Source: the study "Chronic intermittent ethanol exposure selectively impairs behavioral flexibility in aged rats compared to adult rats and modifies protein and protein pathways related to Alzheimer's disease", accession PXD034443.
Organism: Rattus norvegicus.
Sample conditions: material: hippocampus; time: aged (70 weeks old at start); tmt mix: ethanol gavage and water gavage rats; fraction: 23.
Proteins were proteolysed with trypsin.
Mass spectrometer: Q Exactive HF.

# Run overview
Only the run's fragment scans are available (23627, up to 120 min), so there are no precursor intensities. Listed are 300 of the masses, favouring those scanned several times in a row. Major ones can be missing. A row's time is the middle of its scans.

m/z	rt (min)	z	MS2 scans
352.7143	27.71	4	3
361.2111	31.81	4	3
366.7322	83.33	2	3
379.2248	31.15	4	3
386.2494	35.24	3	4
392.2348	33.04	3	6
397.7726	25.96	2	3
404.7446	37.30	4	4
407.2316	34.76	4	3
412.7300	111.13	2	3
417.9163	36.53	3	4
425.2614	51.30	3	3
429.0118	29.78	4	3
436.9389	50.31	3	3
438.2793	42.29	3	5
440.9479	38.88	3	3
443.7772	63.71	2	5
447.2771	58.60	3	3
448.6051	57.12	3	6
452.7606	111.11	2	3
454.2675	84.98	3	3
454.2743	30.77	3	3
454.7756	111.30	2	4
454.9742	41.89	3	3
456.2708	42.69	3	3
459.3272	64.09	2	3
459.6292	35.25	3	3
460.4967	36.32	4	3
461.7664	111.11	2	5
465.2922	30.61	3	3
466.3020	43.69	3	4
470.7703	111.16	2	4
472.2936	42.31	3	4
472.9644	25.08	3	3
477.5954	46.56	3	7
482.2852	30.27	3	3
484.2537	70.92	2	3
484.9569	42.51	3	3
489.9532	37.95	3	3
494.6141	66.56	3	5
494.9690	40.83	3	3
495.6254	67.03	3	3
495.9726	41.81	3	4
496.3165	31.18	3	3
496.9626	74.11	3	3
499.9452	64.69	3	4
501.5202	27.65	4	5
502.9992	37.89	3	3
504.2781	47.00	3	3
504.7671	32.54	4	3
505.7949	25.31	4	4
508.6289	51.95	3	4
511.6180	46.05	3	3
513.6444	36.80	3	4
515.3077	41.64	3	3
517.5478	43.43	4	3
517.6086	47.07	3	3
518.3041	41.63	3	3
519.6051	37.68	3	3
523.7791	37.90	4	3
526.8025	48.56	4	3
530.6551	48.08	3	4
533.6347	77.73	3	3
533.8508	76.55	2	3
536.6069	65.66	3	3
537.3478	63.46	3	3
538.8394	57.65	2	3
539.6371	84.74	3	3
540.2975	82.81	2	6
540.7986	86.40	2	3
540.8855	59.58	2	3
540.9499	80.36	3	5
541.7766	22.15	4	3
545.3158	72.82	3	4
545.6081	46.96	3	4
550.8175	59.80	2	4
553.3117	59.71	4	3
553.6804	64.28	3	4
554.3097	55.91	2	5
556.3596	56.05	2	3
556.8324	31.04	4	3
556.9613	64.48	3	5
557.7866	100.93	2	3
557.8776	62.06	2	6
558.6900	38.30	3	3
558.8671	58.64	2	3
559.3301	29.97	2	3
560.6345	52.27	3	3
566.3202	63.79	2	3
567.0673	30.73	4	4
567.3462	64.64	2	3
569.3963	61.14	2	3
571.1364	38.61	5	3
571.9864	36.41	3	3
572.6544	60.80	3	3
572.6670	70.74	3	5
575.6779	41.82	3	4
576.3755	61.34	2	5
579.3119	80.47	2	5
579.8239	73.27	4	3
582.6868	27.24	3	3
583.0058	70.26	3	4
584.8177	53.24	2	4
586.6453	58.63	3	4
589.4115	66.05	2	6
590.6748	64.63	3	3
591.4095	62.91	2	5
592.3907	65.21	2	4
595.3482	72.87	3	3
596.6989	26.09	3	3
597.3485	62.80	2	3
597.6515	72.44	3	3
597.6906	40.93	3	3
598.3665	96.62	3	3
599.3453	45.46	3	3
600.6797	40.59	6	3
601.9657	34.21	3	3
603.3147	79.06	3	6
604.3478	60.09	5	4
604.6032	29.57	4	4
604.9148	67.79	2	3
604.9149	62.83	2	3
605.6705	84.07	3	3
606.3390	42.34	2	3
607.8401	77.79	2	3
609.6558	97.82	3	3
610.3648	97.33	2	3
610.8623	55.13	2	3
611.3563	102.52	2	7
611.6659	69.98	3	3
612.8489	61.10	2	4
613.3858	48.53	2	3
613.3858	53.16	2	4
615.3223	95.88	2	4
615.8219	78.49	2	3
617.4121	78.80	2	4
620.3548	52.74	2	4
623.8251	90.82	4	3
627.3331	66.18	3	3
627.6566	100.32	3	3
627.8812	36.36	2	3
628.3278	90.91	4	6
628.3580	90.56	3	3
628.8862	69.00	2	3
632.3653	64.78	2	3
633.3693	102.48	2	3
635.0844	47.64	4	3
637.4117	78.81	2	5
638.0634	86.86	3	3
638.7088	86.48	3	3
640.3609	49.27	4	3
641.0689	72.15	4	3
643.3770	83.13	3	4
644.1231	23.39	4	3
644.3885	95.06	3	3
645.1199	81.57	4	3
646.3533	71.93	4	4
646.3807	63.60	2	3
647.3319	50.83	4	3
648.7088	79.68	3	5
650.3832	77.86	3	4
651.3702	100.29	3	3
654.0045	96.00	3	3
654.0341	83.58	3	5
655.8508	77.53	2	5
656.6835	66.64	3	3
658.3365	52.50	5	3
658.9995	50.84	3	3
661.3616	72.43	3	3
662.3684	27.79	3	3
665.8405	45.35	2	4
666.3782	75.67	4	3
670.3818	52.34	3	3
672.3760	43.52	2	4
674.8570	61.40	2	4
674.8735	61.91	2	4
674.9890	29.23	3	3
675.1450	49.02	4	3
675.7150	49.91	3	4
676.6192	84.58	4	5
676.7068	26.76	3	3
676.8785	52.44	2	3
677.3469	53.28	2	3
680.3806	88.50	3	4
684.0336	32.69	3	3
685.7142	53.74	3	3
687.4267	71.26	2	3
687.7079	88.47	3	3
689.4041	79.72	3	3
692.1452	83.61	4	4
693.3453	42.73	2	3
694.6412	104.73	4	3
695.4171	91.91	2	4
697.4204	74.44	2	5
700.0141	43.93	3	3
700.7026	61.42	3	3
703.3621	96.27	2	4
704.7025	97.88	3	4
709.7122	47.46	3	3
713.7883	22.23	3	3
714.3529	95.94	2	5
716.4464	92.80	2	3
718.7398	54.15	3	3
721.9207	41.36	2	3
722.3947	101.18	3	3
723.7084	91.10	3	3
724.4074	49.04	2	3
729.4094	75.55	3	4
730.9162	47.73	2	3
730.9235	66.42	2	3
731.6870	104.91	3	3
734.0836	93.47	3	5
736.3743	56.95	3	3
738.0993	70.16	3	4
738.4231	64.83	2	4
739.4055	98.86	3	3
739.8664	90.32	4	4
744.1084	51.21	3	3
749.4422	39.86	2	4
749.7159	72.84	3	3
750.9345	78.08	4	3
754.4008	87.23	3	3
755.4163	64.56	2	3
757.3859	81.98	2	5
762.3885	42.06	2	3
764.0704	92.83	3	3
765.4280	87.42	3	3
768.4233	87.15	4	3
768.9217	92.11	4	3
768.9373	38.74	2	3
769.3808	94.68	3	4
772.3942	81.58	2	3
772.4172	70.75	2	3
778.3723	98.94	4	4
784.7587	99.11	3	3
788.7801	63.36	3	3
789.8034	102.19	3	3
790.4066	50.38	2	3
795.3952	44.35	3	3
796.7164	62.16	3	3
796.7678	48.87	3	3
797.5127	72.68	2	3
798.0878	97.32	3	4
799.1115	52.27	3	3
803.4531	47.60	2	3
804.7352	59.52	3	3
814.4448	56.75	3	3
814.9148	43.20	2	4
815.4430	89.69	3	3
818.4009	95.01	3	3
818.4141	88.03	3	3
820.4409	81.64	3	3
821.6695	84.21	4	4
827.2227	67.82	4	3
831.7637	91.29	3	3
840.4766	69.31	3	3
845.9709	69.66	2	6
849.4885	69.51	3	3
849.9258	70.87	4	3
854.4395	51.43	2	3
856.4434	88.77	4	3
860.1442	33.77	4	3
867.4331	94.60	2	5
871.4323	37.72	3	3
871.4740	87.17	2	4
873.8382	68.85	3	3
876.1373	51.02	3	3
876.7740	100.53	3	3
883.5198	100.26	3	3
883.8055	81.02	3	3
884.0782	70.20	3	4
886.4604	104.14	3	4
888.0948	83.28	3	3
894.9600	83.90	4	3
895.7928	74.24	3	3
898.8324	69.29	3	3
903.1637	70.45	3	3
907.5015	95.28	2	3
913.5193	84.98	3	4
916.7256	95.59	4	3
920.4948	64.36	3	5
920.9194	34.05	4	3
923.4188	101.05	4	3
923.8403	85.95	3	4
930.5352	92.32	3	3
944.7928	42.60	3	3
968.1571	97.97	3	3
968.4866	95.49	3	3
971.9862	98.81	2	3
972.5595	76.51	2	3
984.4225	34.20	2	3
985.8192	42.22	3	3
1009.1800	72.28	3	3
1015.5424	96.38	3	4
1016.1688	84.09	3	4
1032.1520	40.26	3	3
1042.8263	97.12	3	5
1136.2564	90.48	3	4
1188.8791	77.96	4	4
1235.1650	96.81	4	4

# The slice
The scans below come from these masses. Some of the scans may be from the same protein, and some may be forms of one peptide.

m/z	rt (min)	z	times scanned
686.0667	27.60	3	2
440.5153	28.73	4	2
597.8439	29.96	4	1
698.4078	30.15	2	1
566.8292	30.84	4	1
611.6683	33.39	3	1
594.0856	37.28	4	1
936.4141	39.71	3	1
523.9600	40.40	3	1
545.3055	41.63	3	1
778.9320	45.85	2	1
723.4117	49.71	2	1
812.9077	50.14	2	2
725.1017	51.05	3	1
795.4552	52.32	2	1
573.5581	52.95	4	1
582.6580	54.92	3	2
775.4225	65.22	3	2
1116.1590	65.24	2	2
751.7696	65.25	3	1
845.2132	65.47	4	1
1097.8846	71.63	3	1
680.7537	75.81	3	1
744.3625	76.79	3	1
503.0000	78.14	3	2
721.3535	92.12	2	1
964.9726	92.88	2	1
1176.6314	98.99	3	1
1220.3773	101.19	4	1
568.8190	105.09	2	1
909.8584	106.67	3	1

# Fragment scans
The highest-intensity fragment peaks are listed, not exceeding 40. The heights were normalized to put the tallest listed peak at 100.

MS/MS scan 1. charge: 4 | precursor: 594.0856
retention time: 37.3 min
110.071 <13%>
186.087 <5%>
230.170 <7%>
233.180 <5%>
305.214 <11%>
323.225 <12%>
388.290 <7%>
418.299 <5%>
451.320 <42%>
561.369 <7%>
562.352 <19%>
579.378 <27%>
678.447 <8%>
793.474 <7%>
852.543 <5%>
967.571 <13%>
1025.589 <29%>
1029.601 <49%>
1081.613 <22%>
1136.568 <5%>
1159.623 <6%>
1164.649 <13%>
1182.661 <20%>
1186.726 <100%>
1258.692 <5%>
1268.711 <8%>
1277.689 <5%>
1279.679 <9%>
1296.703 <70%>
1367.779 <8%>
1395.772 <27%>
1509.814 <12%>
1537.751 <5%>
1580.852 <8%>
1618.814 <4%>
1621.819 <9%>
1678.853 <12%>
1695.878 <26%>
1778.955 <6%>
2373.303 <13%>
Call: [TMTpro]-DK[TMTpro]DNTNVNADVQK[TMTpro]
Estimated probability: 99%
Fragment ions: NA internal at 186.087, whole tag at 305.214, y1 at 451.320, y2-H2O at 561.369, y2-NH3 at 562.352, y2 at 579.378, y3 at 678.447, y4 at 793.474, b2 at 852.543, b3 at 967.571, b4 at 1081.613, b5-H2O at 1164.649, b5 at 1182.661, a6 at 1268.711, b6-NH3 at 1279.679, b6 at 1296.703, a7 at 1367.779, b7 at 1395.772, b8 at 1509.814, b9 at 1580.852, b10-NH3 at 1678.853, b10 at 1695.878, parent at 2373.303

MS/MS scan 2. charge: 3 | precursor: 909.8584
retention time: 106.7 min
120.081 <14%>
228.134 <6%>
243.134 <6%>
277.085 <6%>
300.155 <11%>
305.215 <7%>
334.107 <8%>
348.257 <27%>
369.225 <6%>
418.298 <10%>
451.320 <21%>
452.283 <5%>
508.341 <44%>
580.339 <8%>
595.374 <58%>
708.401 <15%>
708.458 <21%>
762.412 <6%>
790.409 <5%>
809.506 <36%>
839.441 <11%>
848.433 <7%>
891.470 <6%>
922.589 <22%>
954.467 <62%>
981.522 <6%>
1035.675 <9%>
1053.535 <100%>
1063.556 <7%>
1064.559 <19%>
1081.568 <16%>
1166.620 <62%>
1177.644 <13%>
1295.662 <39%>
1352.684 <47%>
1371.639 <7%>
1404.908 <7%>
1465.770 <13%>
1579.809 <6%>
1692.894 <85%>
Call: [TMTpro]-FQQMDVLEGLNLLITISGK[TMTpro]
Estimated probability: 99%
Fragment ions: imm(F) at 120.081, LN internal at 228.134, LE internal at 243.134, LEG internal at 300.155, whole tag at 305.215, y1 at 451.320, b1 at 452.283, y2 at 508.341, b2 at 580.339, y3 at 595.374, b3 at 708.401, y4 at 708.458, y5 at 809.506, b4 at 839.441, y6 at 922.589, b5 at 954.467, y7 at 1035.675, b6 at 1053.535, b7 at 1166.620, b8 at 1295.662, b9 at 1352.684, b10 at 1465.770, b11 at 1579.809, b12 at 1692.894

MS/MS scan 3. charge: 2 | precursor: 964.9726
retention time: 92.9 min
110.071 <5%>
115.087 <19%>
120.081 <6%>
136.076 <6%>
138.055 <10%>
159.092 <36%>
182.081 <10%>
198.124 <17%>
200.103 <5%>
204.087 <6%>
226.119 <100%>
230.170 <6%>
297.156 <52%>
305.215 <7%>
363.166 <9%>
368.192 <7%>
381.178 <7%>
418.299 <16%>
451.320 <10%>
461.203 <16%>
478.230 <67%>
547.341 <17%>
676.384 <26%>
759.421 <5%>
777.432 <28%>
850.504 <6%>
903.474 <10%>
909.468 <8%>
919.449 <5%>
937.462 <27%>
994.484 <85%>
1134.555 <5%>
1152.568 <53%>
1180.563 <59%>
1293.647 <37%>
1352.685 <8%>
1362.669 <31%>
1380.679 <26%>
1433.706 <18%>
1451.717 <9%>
Call: [TMTpro]-LEETC[Carbamidomethyl]GWLSAPQAY
Estimated probability: 99%
Fragment ions: imm(Y) at 136.076, imm(W) at 159.092, y1 at 182.081, PQ-CO internal at 198.124, QA internal at 200.103, PQ internal at 226.119, APQ internal at 297.156, whole tag at 305.215, y3-H2O at 363.166, APQA internal at 368.192, y3 at 381.178, b1 at 418.299, y4-NH3 at 461.203, y4 at 478.230, b2 at 547.341, b3 at 676.384, b4-H2O at 759.421, b4 at 777.432, a5 at 909.468, b5-H2O at 919.449, b5 at 937.462, b6 at 994.484, a7 at 1152.568, b7 at 1180.563, b8 at 1293.647, a9 at 1352.685, b9-H2O at 1362.669, b9 at 1380.679, b10-H2O at 1433.706, b10 at 1451.717

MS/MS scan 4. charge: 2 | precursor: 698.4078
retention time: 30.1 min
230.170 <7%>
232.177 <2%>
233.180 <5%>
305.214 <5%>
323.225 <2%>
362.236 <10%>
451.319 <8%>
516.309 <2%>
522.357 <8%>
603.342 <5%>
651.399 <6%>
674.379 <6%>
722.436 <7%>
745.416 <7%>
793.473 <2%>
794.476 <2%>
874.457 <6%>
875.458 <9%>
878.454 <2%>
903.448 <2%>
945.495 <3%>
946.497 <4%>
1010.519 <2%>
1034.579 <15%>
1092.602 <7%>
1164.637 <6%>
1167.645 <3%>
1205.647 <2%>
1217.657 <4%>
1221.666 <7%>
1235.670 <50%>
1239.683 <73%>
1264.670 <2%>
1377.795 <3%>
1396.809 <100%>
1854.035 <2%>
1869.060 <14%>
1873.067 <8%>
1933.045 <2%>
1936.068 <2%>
Call: [TMTpro]-GPGSAAEAK[TMTpro]
Estimated probability: 99%
Fragment ions: whole tag at 305.214, b1 at 362.236, y1 at 451.319, b3 at 516.309, y2 at 522.357, b4 at 603.342, y3 at 651.399, b5 at 674.379, y4 at 722.436, b6 at 745.416, y5 at 793.473, b7 at 874.457, b8 at 945.495, y8 at 1034.579

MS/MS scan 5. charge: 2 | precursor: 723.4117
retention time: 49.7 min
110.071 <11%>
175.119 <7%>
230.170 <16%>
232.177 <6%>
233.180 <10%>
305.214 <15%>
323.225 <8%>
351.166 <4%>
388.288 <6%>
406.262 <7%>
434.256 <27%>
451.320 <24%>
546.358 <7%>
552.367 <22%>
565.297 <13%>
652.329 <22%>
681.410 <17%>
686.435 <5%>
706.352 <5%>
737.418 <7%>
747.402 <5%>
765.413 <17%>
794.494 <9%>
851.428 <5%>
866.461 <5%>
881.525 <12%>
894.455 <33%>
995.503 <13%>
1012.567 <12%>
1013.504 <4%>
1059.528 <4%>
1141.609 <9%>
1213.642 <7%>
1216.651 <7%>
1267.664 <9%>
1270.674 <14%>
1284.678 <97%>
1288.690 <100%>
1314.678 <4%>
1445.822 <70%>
Call: [TMTpro]-EMSLETK[TMTpro]
Estimated probability: 99%
Fragment ions: whole tag at 305.214, a1 at 406.262, b1 at 434.256, y1 at 451.320, y2 at 552.367, b2 at 565.297, b3 at 652.329, y3 at 681.410, a4 at 737.418, b4-H2O at 747.402, b4 at 765.413, y4 at 794.494, a5 at 866.461, y5 at 881.525, b5 at 894.455, b6 at 995.503, y6 at 1012.567, parent at 1445.822

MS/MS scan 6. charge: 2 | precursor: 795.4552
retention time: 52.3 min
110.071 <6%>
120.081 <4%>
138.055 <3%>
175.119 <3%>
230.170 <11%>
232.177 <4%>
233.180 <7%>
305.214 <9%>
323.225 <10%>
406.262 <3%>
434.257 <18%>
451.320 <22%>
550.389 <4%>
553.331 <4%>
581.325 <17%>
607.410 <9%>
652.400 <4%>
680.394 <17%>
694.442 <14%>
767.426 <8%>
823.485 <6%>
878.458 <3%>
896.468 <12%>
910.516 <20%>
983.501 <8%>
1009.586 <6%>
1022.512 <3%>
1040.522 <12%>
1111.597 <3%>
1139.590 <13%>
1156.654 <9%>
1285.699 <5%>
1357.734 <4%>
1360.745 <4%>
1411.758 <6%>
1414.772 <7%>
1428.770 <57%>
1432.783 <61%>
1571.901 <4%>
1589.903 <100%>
Call: [TMTpro]-EFVSESGVK[TMTpro]
Estimated probability: 99%
Fragment ions: imm(F) at 120.081, whole tag at 305.214, a1 at 406.262, b1 at 434.257, y1 at 451.320, y2 at 550.389, a2 at 553.331, b2 at 581.325, y3 at 607.410, a3 at 652.400, b3 at 680.394, y4 at 694.442, b4 at 767.426, y5 at 823.485, b5-H2O at 878.458, b5 at 896.468, y6 at 910.516, b6 at 983.501, y7 at 1009.586, b7-H2O at 1022.512, b7 at 1040.522, a8 at 1111.597, b8 at 1139.590, y8 at 1156.654, parent at 1589.903

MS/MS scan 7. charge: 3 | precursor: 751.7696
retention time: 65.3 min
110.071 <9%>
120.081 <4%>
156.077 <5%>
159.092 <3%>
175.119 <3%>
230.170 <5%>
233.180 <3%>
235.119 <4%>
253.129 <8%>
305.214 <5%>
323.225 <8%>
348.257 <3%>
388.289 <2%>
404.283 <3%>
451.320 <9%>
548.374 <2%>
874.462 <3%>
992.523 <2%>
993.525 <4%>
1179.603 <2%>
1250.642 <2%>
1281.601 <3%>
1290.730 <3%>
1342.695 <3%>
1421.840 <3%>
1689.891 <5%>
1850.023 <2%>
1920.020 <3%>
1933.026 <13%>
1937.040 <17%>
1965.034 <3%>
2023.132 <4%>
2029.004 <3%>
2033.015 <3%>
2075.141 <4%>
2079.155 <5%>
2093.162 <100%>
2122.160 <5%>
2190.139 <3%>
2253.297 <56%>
Call: unassigned

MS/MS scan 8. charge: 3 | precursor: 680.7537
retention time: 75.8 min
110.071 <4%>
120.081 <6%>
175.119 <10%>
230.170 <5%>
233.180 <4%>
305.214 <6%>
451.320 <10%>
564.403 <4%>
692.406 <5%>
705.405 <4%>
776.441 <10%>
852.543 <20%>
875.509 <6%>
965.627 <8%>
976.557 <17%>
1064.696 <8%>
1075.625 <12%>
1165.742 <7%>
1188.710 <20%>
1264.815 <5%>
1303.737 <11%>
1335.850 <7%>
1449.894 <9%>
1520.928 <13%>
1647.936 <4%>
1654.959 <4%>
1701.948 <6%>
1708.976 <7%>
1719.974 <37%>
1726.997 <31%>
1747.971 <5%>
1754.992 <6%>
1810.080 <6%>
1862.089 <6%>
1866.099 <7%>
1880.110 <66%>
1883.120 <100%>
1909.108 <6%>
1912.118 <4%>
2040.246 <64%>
Call: [TMTpro]-K[TMTpro]DIVTVANAVFVR
Estimated probability: 99%
Fragment ions: imm(F) at 120.081, y1 at 175.119, whole tag at 305.214, y6 at 705.405, y7 at 776.441, b2 at 852.543, y8 at 875.509, b3 at 965.627, y9 at 976.557, b4 at 1064.696, y10 at 1075.625, b5 at 1165.742, y11 at 1188.710, b6 at 1264.815, y12 at 1303.737, b7 at 1335.850, b8 at 1449.894, b9 at 1520.928, parent at 2040.246

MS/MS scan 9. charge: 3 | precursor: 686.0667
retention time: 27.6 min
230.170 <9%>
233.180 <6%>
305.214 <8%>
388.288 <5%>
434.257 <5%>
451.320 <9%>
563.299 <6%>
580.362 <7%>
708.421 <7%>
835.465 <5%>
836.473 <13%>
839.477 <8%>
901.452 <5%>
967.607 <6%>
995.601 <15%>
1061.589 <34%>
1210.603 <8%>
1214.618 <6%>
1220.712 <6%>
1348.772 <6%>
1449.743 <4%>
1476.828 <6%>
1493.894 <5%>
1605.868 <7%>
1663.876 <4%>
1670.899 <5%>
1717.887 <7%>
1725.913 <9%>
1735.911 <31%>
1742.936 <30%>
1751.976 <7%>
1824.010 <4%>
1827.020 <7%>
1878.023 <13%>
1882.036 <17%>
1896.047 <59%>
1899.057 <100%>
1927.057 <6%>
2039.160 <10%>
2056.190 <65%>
Call: [TMTpro]-EEK[TMTpro]PQQQEK[TMTpro]
Estimated probability: 99%
Fragment ions: whole tag at 305.214, b1 at 434.257, y1 at 451.320, b2 at 563.299, y2 at 580.362, y3 at 708.421, y4 at 836.473, a3 at 967.607, b3 at 995.601, y6 at 1061.589, b5 at 1220.712, b6 at 1348.772, b7 at 1476.828, y7 at 1493.894, b8 at 1605.868, parent at 2056.190

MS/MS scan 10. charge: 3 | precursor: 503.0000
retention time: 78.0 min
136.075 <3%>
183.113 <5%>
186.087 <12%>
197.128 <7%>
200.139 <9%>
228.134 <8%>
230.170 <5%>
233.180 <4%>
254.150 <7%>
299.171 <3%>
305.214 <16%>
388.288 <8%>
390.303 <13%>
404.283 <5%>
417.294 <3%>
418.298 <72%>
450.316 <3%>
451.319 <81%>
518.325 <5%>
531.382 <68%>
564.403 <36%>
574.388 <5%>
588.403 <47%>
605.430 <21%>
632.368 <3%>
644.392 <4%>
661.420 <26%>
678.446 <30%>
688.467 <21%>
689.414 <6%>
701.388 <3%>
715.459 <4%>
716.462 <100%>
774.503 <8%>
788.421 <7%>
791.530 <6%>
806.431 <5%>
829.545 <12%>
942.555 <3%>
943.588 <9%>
Call: [TMTpro]-LIGQLNLK[TMTpro]
Estimated probability: 99%
Fragment ions: GQ internal at 186.087, LN-CO internal at 200.139, LN internal at 228.134, IGQ internal at 299.171, whole tag at 305.214, a1 at 390.303, b1 at 418.298, y1 at 451.319, b2 at 531.382, y2 at 564.403, b3 at 588.403, y3-NH3 at 661.420, y3 at 678.446, a4 at 688.467, b4 at 716.462, y4-NH3 at 774.503, y4 at 791.530, b5 at 829.545, b6 at 943.588

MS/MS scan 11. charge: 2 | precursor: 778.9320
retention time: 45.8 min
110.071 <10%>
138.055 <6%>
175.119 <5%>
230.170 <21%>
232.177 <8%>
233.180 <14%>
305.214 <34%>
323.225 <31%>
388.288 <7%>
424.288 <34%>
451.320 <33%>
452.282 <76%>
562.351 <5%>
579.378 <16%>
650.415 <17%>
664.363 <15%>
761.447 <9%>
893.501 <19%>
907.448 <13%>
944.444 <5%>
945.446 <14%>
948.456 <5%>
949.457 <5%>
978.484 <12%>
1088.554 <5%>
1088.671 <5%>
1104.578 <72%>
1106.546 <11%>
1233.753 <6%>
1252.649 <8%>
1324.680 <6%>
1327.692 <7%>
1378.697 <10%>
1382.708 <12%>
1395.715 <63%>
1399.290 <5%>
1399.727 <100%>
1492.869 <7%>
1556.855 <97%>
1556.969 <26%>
Call: [TMTpro]-FPDDQAQK[TMTpro]
Estimated probability: 99%
Fragment ions: whole tag at 305.214, a1 at 424.288, y1 at 451.320, b1 at 452.282, y2-NH3 at 562.351, y2 at 579.378, y3 at 650.415, b3 at 664.363, y4-NH3 at 761.447, y5 at 893.501, b5 at 907.448, b6 at 978.484, b7 at 1106.546, parent at 1556.855

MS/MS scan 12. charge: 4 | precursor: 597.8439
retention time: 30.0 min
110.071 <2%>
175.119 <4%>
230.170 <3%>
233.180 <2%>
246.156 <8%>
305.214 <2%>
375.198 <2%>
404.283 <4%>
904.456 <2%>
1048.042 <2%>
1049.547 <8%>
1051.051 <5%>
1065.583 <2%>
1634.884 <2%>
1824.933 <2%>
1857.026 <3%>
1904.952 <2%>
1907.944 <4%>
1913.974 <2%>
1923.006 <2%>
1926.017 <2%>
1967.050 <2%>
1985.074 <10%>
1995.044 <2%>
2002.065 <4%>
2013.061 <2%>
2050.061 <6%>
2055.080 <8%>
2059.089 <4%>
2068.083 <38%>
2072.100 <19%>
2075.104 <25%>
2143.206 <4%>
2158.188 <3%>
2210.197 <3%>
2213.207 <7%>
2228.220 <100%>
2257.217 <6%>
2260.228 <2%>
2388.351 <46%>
Call: [TMTpro]-VQTEK[TMTpro]EEK[TMTpro]EEAR
Estimated probability: 90%
Fragment ions: y1 at 175.119, y2 at 246.156, whole tag at 305.214, y3 at 375.198, b1 at 404.283, y6 at 1065.583, y10 at 1857.026, y11-H2O at 1967.050, y11 at 1985.074, b10 at 2143.206, parent at 2388.351

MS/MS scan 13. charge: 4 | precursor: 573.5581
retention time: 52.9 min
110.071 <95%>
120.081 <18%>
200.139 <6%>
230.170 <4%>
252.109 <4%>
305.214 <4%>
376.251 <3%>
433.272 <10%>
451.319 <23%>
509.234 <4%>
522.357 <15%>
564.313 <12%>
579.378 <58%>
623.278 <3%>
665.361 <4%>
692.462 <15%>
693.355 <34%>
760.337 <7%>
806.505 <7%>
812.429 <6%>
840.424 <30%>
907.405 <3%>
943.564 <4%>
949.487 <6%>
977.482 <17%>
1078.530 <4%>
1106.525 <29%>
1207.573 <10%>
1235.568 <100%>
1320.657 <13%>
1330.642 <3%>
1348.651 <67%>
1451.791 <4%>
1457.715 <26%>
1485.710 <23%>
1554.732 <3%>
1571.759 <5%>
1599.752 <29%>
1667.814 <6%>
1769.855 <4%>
Call: [TMTpro]-AGMEFHEELHNLGAK[TMTpro]
Estimated probability: 99%
Fragment ions: imm(H) at 110.071, imm(F) at 120.081, HN internal at 252.109, whole tag at 305.214, b1 at 376.251, b2 at 433.272, y1 at 451.319, HEEL internal at 509.234, y2 at 522.357, b3 at 564.313, y3 at 579.378, a4 at 665.361, y4 at 692.462, b4 at 693.355, y5 at 806.505, a5 at 812.429, b5 at 840.424, y6 at 943.564, y14-H2O(2+) at 949.487, b6 at 977.482, a7 at 1078.530, b7 at 1106.525, a8 at 1207.573, b8 at 1235.568, a9 at 1320.657, b9-H2O at 1330.642, b9 at 1348.651, y10 at 1451.791, a10 at 1457.715, b10 at 1485.710, a11 at 1571.759, b11 at 1599.752, b13 at 1769.855

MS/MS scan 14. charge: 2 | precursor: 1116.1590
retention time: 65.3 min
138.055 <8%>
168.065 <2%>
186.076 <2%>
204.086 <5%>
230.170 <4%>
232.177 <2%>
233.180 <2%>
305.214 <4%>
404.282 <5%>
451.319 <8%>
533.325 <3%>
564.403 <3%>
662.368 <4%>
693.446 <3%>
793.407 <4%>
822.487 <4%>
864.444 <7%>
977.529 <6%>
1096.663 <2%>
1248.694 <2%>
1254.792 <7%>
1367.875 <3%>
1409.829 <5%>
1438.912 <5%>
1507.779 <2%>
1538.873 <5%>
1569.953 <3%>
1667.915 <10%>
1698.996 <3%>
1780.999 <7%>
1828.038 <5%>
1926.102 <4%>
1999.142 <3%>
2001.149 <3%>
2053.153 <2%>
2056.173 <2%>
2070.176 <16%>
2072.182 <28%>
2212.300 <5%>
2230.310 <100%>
Call: [TMTpro]-VEEMAIK[TMTpro]EEIK[TMTpro]
Estimated probability: 99%
Fragment ions: whole tag at 305.214, b1 at 404.282, y1 at 451.319, b2 at 533.325, y2 at 564.403, b3 at 662.368, y3 at 693.446, b4 at 793.407, y4 at 822.487, b5 at 864.444, b6 at 977.529, y5 at 1254.792, y6 at 1367.875, b7 at 1409.829, y7 at 1438.912, b8 at 1538.873, y8 at 1569.953, b9 at 1667.915, y9 at 1698.996, b10 at 1780.999, y10 at 1828.038

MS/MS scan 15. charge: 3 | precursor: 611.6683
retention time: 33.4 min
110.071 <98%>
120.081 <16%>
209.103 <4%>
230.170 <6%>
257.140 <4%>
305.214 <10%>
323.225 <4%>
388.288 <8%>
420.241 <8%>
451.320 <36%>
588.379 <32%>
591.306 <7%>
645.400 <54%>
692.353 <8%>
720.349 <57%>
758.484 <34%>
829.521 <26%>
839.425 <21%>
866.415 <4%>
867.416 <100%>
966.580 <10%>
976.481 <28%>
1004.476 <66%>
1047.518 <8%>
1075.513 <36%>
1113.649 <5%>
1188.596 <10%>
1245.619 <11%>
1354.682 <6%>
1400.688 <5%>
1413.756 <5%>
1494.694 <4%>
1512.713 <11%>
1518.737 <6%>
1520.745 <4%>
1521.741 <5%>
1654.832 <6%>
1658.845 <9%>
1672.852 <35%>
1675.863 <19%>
Call: [TMTpro]-DNGEFHALGHK[TMTpro]
Estimated probability: 99%
Fragment ions: imm(H) at 110.071, imm(F) at 120.081, HA internal at 209.103, whole tag at 305.214, b1 at 420.241, y1 at 451.320, y2 at 588.379, b3 at 591.306, y3 at 645.400, a4 at 692.353, b4 at 720.349, y4 at 758.484, y5 at 829.521, a5 at 839.425, b5 at 867.416, y6 at 966.580, a6 at 976.481, b6 at 1004.476, a7 at 1047.518, b7 at 1075.513, y7 at 1113.649, b8 at 1188.596, b9 at 1245.619, y10 at 1413.756

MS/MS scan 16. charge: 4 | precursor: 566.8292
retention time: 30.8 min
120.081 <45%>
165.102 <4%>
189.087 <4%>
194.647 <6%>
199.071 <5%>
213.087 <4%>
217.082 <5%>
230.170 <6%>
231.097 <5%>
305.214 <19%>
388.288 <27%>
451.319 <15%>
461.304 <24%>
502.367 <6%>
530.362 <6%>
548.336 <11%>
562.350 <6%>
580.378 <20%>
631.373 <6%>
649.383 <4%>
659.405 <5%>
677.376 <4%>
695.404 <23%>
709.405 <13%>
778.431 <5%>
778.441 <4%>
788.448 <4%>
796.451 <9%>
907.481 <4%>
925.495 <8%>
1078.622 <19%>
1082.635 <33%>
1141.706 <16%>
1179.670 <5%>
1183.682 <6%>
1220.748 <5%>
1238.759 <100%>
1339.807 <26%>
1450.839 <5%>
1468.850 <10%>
Call: FK[TMTpro]DTETPK[TMTpro]EEK[TMTpro]
Estimated probability: 99%
Fragment ions: imm(F) at 120.081, DT-CO internal at 189.087, DT-H2O internal at 199.071, TE-H2O internal at 213.087, DT internal at 217.082, TE internal at 231.097, whole tag at 305.214, y1 at 451.319, PK[TMTpro]-CO internal at 502.367, PK[TMTpro] internal at 530.362, K[TMTpro]D internal at 548.336, y2-H2O at 562.350, b2 at 580.378, K[TMTpro]DT-H2O internal at 631.373, K[TMTpro]DT internal at 649.383, PK[TMTpro]E internal at 659.405, b3 at 695.404, y3 at 709.405, K[TMTpro]DTE internal at 778.431, PK[TMTpro]EE internal at 788.448, b4 at 796.451, b5 at 925.495, y4 at 1141.706, y5-H2O at 1220.748, y5 at 1238.759, y6 at 1339.807, y7-H2O at 1450.839, y7 at 1468.850

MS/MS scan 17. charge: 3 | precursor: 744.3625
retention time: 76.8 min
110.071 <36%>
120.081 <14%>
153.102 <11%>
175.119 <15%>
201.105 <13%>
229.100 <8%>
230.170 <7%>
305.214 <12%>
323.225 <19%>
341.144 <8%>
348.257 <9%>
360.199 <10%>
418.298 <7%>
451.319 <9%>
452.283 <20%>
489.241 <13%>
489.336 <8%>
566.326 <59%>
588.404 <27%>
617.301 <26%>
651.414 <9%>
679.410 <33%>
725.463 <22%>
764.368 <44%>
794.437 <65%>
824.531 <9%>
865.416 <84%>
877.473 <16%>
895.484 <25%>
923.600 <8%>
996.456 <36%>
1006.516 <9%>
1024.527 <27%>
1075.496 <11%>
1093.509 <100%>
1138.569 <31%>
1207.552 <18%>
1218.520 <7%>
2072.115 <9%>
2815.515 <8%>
Call: not identified

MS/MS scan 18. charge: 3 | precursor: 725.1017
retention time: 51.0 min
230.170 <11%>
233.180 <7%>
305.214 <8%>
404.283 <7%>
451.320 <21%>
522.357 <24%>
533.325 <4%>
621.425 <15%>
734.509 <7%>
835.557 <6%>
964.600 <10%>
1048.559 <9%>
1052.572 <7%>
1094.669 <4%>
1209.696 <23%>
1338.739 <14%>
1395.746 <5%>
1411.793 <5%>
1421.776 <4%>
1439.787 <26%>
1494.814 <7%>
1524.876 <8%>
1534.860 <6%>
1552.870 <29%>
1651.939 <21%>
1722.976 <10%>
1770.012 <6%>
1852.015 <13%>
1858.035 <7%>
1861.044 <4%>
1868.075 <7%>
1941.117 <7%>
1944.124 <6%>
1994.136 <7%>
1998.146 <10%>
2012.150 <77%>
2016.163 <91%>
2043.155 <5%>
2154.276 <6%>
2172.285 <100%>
Call: [TMTpro]-VEK[TMTpro]EDETLVAK[TMTpro]
Estimated probability: 99%
Fragment ions: whole tag at 305.214, b1 at 404.283, y1 at 451.320, y2 at 522.357, b2 at 533.325, y3 at 621.425, y4 at 734.509, y5 at 835.557, y6 at 964.600, b4 at 1094.669, b5 at 1209.696, b6 at 1338.739, a7 at 1411.793, b7-H2O at 1421.776, b7 at 1439.787, a8 at 1524.876, b8-H2O at 1534.860, b8 at 1552.870, b9 at 1651.939, b10 at 1722.976, y10 at 1770.012

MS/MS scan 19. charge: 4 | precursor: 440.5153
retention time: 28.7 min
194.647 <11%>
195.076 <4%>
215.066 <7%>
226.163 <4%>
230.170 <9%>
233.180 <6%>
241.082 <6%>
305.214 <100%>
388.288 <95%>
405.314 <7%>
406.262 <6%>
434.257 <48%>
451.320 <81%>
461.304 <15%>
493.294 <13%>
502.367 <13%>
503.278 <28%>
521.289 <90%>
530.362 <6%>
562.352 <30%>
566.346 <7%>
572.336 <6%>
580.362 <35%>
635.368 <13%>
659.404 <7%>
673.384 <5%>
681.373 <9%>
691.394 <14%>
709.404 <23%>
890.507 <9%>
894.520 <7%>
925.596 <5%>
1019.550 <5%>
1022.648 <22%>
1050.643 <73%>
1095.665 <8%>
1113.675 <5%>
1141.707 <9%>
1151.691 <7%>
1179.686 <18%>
Call: [TMTpro]-ESPK[TMTpro]EEK[TMTpro]
Estimated probability: 99%
Fragment ions: y1(2+) at 226.163, whole tag at 305.214, a1 at 406.262, b1 at 434.257, y1 at 451.320, a2 at 493.294, PK[TMTpro]-CO internal at 502.367, b2-H2O at 503.278, b2 at 521.289, PK[TMTpro] internal at 530.362, y2-H2O at 562.352, y2 at 580.362, PK[TMTpro]E internal at 659.404, y3-H2O at 691.394, y3 at 709.404, a4 at 1022.648, b4 at 1050.643, y4 at 1141.707, a5 at 1151.691, b5 at 1179.686

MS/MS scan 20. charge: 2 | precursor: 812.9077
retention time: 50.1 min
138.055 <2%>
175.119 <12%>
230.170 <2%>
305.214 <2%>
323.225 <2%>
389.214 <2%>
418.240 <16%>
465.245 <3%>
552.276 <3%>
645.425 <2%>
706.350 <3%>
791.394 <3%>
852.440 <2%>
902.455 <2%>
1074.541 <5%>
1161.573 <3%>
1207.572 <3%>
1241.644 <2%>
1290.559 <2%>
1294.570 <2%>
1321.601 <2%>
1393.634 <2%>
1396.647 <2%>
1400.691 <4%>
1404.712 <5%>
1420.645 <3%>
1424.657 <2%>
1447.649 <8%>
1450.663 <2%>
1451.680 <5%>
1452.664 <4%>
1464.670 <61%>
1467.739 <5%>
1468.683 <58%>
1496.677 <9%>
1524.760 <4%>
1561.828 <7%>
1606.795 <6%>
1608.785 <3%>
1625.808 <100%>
Call: [TMTpro]-C[Carbamidomethyl]SPGW[Oxidation]LADGSVR
Estimated probability: 35%
Fragment ions: y1 at 175.119, whole tag at 305.214, y4 at 418.240, b1 at 465.245, b2 at 552.276, b4 at 706.350, b7-H2O at 1074.541, b8 at 1207.572

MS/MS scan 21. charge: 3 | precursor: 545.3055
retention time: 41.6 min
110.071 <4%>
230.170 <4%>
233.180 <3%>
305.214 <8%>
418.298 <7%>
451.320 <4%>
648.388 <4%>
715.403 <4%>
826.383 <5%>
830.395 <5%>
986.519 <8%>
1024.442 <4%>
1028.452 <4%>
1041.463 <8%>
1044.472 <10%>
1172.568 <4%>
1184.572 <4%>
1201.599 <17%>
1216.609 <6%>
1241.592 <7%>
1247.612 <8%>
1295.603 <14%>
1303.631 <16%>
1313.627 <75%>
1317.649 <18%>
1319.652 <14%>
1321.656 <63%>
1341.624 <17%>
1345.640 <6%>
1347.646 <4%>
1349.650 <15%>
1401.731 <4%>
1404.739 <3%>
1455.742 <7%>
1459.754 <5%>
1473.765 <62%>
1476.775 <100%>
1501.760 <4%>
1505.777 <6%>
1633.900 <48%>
Call: not identified

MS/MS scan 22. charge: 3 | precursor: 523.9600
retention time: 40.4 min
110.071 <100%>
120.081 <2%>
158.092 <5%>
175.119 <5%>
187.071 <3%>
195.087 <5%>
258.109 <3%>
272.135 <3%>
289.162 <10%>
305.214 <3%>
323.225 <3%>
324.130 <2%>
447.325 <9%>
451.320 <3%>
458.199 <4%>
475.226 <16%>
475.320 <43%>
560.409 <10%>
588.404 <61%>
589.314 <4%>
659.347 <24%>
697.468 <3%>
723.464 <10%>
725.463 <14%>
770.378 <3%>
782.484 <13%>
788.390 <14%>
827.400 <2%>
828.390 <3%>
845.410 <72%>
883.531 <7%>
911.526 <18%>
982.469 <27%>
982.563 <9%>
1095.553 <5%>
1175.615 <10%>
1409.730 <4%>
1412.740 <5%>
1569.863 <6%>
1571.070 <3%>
Call: [TMTpro]-GLLHGEALGEGGR
Estimated probability: 99%
Fragment ions: imm(H) at 110.071, y1-NH3 at 158.092, y1 at 175.119, GE internal at 187.071, HG internal at 195.087, GEA internal at 258.109, y3-NH3 at 272.135, y3 at 289.162, whole tag at 305.214, HGE internal at 324.130, a2 at 447.325, y5-NH3 at 458.199, y5 at 475.226, b2 at 475.320, a3 at 560.409, b3 at 588.404, y7 at 659.347, a4 at 697.468, b4 at 725.463, y8-H2O at 770.378, b5 at 782.484, y8 at 788.390, y9-H2O at 827.400, y9-NH3 at 828.390, y9 at 845.410, a6 at 883.531, b6 at 911.526, y10 at 982.469, b7 at 982.563, y11 at 1095.553, parent at 1569.863

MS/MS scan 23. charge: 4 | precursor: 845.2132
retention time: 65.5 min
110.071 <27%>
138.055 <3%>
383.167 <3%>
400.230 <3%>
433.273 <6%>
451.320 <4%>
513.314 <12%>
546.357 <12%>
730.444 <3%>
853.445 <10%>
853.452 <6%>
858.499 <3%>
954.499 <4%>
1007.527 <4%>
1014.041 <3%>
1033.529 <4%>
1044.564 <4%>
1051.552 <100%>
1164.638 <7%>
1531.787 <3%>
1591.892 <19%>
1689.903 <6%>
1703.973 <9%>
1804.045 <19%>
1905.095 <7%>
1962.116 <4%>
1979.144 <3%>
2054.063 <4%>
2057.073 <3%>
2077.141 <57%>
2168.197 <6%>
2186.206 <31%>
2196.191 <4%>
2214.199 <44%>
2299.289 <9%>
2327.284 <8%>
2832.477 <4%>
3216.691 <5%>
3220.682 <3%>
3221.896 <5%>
Call: [TMTpro]-QLPSAGADK[TMTpro]N[Deamidated]LVTGDHIPTPQDLPQR
Estimated probability: 98%
Fragment ions: imm(H) at 110.071, y3 at 400.230, b1 at 433.273, y4 at 513.314, b2 at 546.357, b4 at 730.444, y7 at 853.452, b6 at 858.499, y8 at 954.499, b8 at 1044.564, y9 at 1051.552, y10 at 1164.638, b10 at 1591.892, b12 at 1804.045, b13 at 1905.095, b14 at 1962.116, b15 at 2077.141, a16 at 2186.206, b16-H2O at 2196.191, b16 at 2214.199, a17 at 2299.289, b17 at 2327.284, y24 at 2832.477

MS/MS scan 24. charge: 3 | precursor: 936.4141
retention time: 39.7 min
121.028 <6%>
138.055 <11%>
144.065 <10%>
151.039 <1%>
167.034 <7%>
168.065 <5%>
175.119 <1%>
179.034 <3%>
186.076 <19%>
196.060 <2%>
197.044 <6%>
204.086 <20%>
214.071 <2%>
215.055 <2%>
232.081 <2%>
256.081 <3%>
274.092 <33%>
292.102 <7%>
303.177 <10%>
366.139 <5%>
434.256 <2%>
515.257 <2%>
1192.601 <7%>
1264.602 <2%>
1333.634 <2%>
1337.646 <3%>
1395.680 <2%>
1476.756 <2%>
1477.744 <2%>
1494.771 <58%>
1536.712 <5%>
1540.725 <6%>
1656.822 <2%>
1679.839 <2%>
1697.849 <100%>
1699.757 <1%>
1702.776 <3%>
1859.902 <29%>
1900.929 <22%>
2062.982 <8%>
Call: no confident match

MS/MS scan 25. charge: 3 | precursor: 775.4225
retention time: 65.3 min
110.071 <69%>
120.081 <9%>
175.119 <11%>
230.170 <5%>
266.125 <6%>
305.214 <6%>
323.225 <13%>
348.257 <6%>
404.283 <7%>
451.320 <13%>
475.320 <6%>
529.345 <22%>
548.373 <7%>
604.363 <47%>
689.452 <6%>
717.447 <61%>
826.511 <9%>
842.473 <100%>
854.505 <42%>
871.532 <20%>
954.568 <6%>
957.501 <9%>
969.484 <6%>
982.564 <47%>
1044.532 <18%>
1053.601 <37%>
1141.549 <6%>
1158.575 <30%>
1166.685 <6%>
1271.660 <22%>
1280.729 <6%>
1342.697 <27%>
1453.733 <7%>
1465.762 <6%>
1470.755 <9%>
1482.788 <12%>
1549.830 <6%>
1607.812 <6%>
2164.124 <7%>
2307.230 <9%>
Call: [TMTpro]-VAEIHQALNSDPTDVAALR
Estimated probability: 99%
Fragment ions: imm(H) at 110.071, y1 at 175.119, HQ internal at 266.125, whole tag at 305.214, b1 at 404.283, b2 at 475.320, y5 at 529.345, b3 at 604.363, a4 at 689.452, b4 at 717.447, a5 at 826.511, y8 at 842.473, b5 at 854.505, a6 at 954.568, y9 at 957.501, b6 at 982.564, y10 at 1044.532, b7 at 1053.601, y11-NH3 at 1141.549, y11 at 1158.575, b8 at 1166.685, y12 at 1271.660, b9 at 1280.729, y13 at 1342.697, y14-NH3 at 1453.733, b11-NH3 at 1465.762, y14 at 1470.755, b11 at 1482.788, y15 at 1607.812

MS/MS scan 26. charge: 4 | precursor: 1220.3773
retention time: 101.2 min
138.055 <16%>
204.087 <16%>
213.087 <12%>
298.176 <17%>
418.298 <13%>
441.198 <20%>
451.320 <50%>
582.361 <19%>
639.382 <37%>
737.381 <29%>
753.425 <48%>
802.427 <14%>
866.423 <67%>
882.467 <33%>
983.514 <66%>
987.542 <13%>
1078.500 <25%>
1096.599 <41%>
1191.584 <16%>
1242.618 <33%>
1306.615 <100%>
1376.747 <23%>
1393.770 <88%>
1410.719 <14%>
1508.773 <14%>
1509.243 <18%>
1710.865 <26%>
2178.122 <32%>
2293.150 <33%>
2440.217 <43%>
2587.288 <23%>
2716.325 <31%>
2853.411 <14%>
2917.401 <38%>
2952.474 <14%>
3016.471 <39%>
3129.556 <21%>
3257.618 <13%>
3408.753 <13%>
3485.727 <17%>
Call: [TMTpro]-LM[Oxidation]GDEPDLDPDINK[TMTpro]DFFESNVLQLDPSLLTENGMK[TMTpro]
Estimated probability: 99%
Fragment ions: PD internal at 213.087, PSL internal at 298.176, b1 at 418.298, PDLD internal at 441.198, y1 at 451.320, y2 at 582.361, y3 at 639.382, b4 at 737.381, y4 at 753.425, b5-CH4SO at 802.427, b5 at 866.423, y5 at 882.467, y6 at 983.514, PDINK[TMTpro]D internal at 987.542, b7 at 1078.500, y7 at 1096.599, b8 at 1191.584, b9-CH4SO at 1242.618, b9 at 1306.615, y10-NH3 at 1376.747, y10 at 1393.770, b14 at 2178.122, b15 at 2293.150, b16 at 2440.217, b17 at 2587.288, b18 at 2716.325, b20-CH4SO at 2853.411, b20 at 2917.401, b21-CH4SO at 2952.474, b21 at 3016.471, b22 at 3129.556, b23 at 3257.618, b25 at 3485.727

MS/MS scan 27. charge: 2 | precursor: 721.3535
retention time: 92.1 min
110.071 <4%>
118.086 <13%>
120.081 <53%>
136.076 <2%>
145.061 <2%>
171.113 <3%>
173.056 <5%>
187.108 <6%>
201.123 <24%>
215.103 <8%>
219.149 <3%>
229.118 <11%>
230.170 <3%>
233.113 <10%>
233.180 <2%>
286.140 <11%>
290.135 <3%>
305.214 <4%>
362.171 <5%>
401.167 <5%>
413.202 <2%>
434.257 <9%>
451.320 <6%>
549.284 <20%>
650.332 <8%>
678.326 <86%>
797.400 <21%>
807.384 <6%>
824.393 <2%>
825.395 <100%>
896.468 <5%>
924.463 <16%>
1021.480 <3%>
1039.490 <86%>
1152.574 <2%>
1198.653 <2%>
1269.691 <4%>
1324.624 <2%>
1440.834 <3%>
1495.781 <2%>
Call: [TMTpro]-EDEFVDLGDV
Estimated probability: 99%
Fragment ions: y1 at 118.086, imm(F) at 120.081, GD-CO internal at 145.061, LG internal at 171.113, GD internal at 173.056, DL-CO internal at 201.123, y2-H2O at 215.103, DL internal at 229.118, y2 at 233.113, DLG internal at 286.140, y3 at 290.135, whole tag at 305.214, FVD internal at 362.171, DLGD internal at 401.167, b1 at 434.257, b2 at 549.284, a3 at 650.332, b3 at 678.326, a4 at 797.400, b4-H2O at 807.384, b4 at 825.395, a5 at 896.468, b5 at 924.463, b6-H2O at 1021.480, b6 at 1039.490, b7 at 1152.574, b9 at 1324.624

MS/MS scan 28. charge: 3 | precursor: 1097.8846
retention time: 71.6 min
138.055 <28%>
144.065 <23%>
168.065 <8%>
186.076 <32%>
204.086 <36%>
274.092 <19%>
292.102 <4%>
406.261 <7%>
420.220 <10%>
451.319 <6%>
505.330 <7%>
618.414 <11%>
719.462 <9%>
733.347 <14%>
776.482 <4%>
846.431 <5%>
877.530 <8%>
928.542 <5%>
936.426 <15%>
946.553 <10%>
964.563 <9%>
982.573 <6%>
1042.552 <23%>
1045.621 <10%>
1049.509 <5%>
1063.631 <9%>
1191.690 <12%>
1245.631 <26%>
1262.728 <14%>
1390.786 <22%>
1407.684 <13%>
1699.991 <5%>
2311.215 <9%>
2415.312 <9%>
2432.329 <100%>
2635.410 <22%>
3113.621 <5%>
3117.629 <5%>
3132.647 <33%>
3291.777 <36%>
Call: [TMTpro]-TVLTGTSVQAQPVLPTDSASR, carrying O-linked sugar of composition HexNAc2Hex1NeuAc1 (+859.307 Da) at an undetermined site
Estimated probability: 90%
Fragment ions: HexNAc fragment oxonium at 138.055, HexNAc fragment oxonium at 144.065, HexNAc-2H2O oxonium at 168.065, HexNAc-H2O oxonium at 186.076, HexNAc oxonium at 204.086, NeuAc-H2O oxonium at 274.092, NeuAc oxonium at 292.102, b1 at 406.261, y4 at 420.220, b2 at 505.330, b3 at 618.414, b4 at 719.462, y7 at 733.347, b5 at 776.482, y8 at 846.431, b6 at 877.530, b7-H2O at 946.553, b7 at 964.563, y10 at 1042.552, b8-H2O at 1045.621, b8 at 1063.631, b9 at 1191.690, b10 at 1262.728, b11 at 1390.786, b14 at 1699.991, Y0 at 2432.329, Y1 at 2635.410

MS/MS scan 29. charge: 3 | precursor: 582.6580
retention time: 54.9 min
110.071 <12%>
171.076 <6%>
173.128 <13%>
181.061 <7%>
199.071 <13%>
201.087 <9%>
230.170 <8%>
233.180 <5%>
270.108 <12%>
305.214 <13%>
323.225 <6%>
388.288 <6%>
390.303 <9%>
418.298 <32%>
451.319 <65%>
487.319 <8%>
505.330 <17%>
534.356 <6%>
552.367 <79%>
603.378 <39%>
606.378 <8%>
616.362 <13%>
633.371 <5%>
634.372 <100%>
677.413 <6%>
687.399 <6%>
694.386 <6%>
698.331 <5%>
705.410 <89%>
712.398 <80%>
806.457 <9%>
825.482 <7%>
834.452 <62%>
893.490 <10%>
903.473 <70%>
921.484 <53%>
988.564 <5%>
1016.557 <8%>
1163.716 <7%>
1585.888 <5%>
Call: [TMTpro]-ISEAESLC[Carbamidomethyl]TK[TMTpro]
Estimated probability: 99%
Fragment ions: EA internal at 201.087, whole tag at 305.214, a1 at 390.303, b1 at 418.298, y1 at 451.319, b2-H2O at 487.319, b2 at 505.330, y2-H2O at 534.356, y2 at 552.367, a3 at 606.378, b3-H2O at 616.362, b3 at 634.372, a4 at 677.413, b4-H2O at 687.399, y3-H2O at 694.386, b4 at 705.410, y3 at 712.398, a5 at 806.457, y4 at 825.482, b5 at 834.452, a6 at 893.490, b6-H2O at 903.473, b6 at 921.484, b7-H2O at 1016.557

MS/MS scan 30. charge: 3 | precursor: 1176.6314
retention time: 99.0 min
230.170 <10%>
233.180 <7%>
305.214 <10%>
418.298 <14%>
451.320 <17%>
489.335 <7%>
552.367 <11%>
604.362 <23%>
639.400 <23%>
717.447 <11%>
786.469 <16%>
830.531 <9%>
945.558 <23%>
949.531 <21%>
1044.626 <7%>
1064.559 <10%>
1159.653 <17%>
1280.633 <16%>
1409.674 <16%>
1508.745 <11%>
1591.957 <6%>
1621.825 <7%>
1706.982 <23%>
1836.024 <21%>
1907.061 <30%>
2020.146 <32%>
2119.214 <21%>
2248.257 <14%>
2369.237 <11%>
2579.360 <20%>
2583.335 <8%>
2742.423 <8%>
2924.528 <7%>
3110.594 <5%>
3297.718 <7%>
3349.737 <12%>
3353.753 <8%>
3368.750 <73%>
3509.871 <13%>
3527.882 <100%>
Call: [TMTpro]-LADLLDVDK[TMTpro]DEALVESEDYFSTK[TMTpro]
Estimated probability: 99%
Fragment ions: whole tag at 305.214, b1 at 418.298, y1 at 451.320, b2 at 489.335, y2 at 552.367, b3 at 604.362, y3 at 639.400, b4 at 717.447, y4 at 786.469, b5 at 830.531, b6 at 945.558, y5 at 949.531, b7 at 1044.626, y6 at 1064.559, b8 at 1159.653, y8 at 1280.633, y9 at 1409.674, y10 at 1508.745, b9 at 1591.957, y11 at 1621.825, b10 at 1706.982, b11 at 1836.024, b12 at 1907.061, b13 at 2020.146, b14 at 2119.214, b15 at 2248.257, y15 at 2369.237, b18 at 2579.360, y17 at 2583.335, b19 at 2742.423, y20 at 2924.528, y22 at 3110.594, parent at 3527.882

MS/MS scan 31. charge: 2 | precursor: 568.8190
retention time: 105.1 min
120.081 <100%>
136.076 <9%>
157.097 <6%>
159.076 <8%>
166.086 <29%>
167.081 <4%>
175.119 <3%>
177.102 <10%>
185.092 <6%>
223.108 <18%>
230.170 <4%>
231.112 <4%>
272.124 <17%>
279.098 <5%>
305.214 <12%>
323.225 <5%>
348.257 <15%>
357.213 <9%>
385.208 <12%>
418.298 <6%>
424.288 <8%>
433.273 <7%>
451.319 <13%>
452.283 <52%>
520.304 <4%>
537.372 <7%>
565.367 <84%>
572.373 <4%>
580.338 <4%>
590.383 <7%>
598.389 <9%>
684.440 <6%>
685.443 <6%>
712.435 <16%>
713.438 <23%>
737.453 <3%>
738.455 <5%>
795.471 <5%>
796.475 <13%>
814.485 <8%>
Call: [TMTpro]-FLFTTGF
Estimated probability: 95%
Fragment ions: imm(F) at 120.081, TG internal at 159.076, y1 at 166.086, y2 at 223.108, whole tag at 305.214, a1 at 424.288, b1 at 452.283, a2 at 537.372, b2 at 565.367, a3 at 684.440, b3 at 712.435, b4-H2O at 795.471

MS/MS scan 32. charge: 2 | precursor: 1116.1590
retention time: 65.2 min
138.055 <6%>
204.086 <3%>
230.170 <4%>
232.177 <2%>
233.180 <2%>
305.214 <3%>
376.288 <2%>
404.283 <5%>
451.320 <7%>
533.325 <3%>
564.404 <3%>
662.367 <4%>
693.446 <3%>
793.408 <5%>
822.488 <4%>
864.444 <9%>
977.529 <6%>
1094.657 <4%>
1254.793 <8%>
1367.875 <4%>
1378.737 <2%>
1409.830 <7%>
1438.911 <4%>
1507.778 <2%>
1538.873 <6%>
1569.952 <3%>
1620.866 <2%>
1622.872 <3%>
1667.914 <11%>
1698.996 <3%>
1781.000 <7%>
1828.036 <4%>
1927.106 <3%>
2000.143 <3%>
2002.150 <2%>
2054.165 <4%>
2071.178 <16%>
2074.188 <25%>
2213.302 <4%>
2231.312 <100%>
Same precursor as scan 14 and at about the same time. Shared peaks include scan 14's y3, y4, y5, y6, y7, y8, y9 and y10.
Call: [TMTpro]-VEEMAIK[TMTpro]EEIK[TMTpro]
Estimated probability: 99%
Fragment ions: whole tag at 305.214, a1 at 376.288, b1 at 404.283, y1 at 451.320, b2 at 533.325, y2 at 564.404, b3 at 662.367, y3 at 693.446, b4 at 793.408, y4 at 822.488, b5 at 864.444, b6 at 977.529, y5 at 1254.793, y6 at 1367.875, b7 at 1409.830, y7 at 1438.911, b8 at 1538.873, y8 at 1569.952, b9 at 1667.914, y9 at 1698.996, b10 at 1781.000, y10 at 1828.036, parent at 2231.312

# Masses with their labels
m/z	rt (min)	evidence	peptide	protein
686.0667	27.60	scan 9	[TMTpro]-EEK[TMTpro]PQQQEK[TMTpro]	Nefm
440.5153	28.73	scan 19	[TMTpro]-ESPK[TMTpro]EEK[TMTpro]	Nefm
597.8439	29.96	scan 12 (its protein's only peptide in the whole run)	[TMTpro]-VQTEK[TMTpro]EEK[TMTpro]EEAR	Prpf40a (rests on one peptide)
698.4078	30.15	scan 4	[TMTpro]-GPGSAAEAK[TMTpro]	Plcl1
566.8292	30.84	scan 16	FK[TMTpro]DTETPK[TMTpro]EEK[TMTpro]	Bcan
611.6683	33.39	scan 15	[TMTpro]-DNGEFHALGHK[TMTpro]	Aifm3
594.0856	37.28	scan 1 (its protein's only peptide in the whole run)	[TMTpro]-DK[TMTpro]DNTNVNADVQK[TMTpro]	Mib1 (rests on one peptide)
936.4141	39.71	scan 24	unlabelled	-
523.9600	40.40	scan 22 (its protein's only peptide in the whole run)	[TMTpro]-GLLHGEALGEGGR	Caskin2 (rests on one peptide)
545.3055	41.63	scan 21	unlabelled	-
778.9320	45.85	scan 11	[TMTpro]-FPDDQAQK[TMTpro]	Golga4
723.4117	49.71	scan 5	[TMTpro]-EMSLETK[TMTpro]	Zfp512
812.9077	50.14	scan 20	[TMTpro]-C[Carbamidomethyl]SPGW[Oxidation]LADGSVR (only a guess)	Bcan, if the peptide is right
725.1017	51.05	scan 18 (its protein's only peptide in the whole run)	[TMTpro]-VEK[TMTpro]EDETLVAK[TMTpro]	Selenoo (rests on one peptide)
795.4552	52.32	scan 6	[TMTpro]-EFVSESGVK[TMTpro]	Zfp512
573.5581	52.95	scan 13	[TMTpro]-AGMEFHEELHNLGAK[TMTpro]	Plcl1
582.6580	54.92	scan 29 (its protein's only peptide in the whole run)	[TMTpro]-ISEAESLC[Carbamidomethyl]TK[TMTpro]	Skic3 (rests on one peptide)
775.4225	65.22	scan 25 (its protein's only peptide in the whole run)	[TMTpro]-VAEIHQALNSDPTDVAALR	Tbc1d20 (rests on one peptide)
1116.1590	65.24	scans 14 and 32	[TMTpro]-VEEMAIK[TMTpro]EEIK[TMTpro]	Nefm
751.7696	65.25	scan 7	unlabelled	-
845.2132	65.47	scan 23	[TMTpro]-QLPSAGADK[TMTpro]N[Deamidated]LVTGDHIPTPQDLPQR	Ensa
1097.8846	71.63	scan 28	[TMTpro]-TVLTGTSVQAQPVLPTDSASR, carrying O-linked sugar of composition HexNAc2Hex1NeuAc1 (+859.307 Da) at an undetermined site	Bcan
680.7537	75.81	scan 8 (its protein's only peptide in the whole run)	[TMTpro]-K[TMTpro]DIVTVANAVFVR	Serpine2 (rests on one peptide)
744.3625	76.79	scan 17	unlabelled	-
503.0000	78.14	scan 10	[TMTpro]-LIGQLNLK[TMTpro]	Usp9x
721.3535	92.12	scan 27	[TMTpro]-EDEFVDLGDV	Mtmr12
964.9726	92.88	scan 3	[TMTpro]-LEETC[Carbamidomethyl]GWLSAPQAY	Gbe1
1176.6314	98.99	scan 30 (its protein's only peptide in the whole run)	[TMTpro]-LADLLDVDK[TMTpro]DEALVESEDYFSTK[TMTpro]	Trappc10 (rests on one peptide)
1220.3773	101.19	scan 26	[TMTpro]-LM[Oxidation]GDEPDLDPDINK[TMTpro]DFFESNVLQLDPSLLTENGMK[TMTpro]	Usp9x
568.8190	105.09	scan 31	[TMTpro]-FLFTTGF	Usp9x
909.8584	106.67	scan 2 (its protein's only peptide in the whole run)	[TMTpro]-FQQMDVLEGLNLLITISGK[TMTpro]	Mink1 (rests on one peptide)

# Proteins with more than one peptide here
- Scans 4 and 13: 2 peptides of Inactive phospholipase C-like protein 1 (Plcl1, Q62688). These scans cover residues 999-1013 and 1068-1076 of its 1096 residues.
- Scans 5 and 6: 2 peptides of Zinc finger protein 512 (Zfp512, A0A8I6A0X6). These scans cover residues 329-335 and 450-458 of its 562 residues.
- Scans 9, 14, 19 and 32: 3 peptides of Neurofilament medium polypeptide (Nefm, P12839). These scans cover residues 585-595, 642-648 and 694-702 of its 846 residues.
- Scans 10, 26 and 31: 3 peptides of ubiquitinyl hydrolase 1 (Usp9x, A0A0G2K2C7). These scans cover residues 709-743, 954-961 and 2056-2062 of its 2559 residues.
- Scans 16 and 28: 2 peptides of Brevican core protein (Bcan, P55068). These scans cover residues 454-464 and 594-614 of its 883 residues. Scan 20 may belong here too.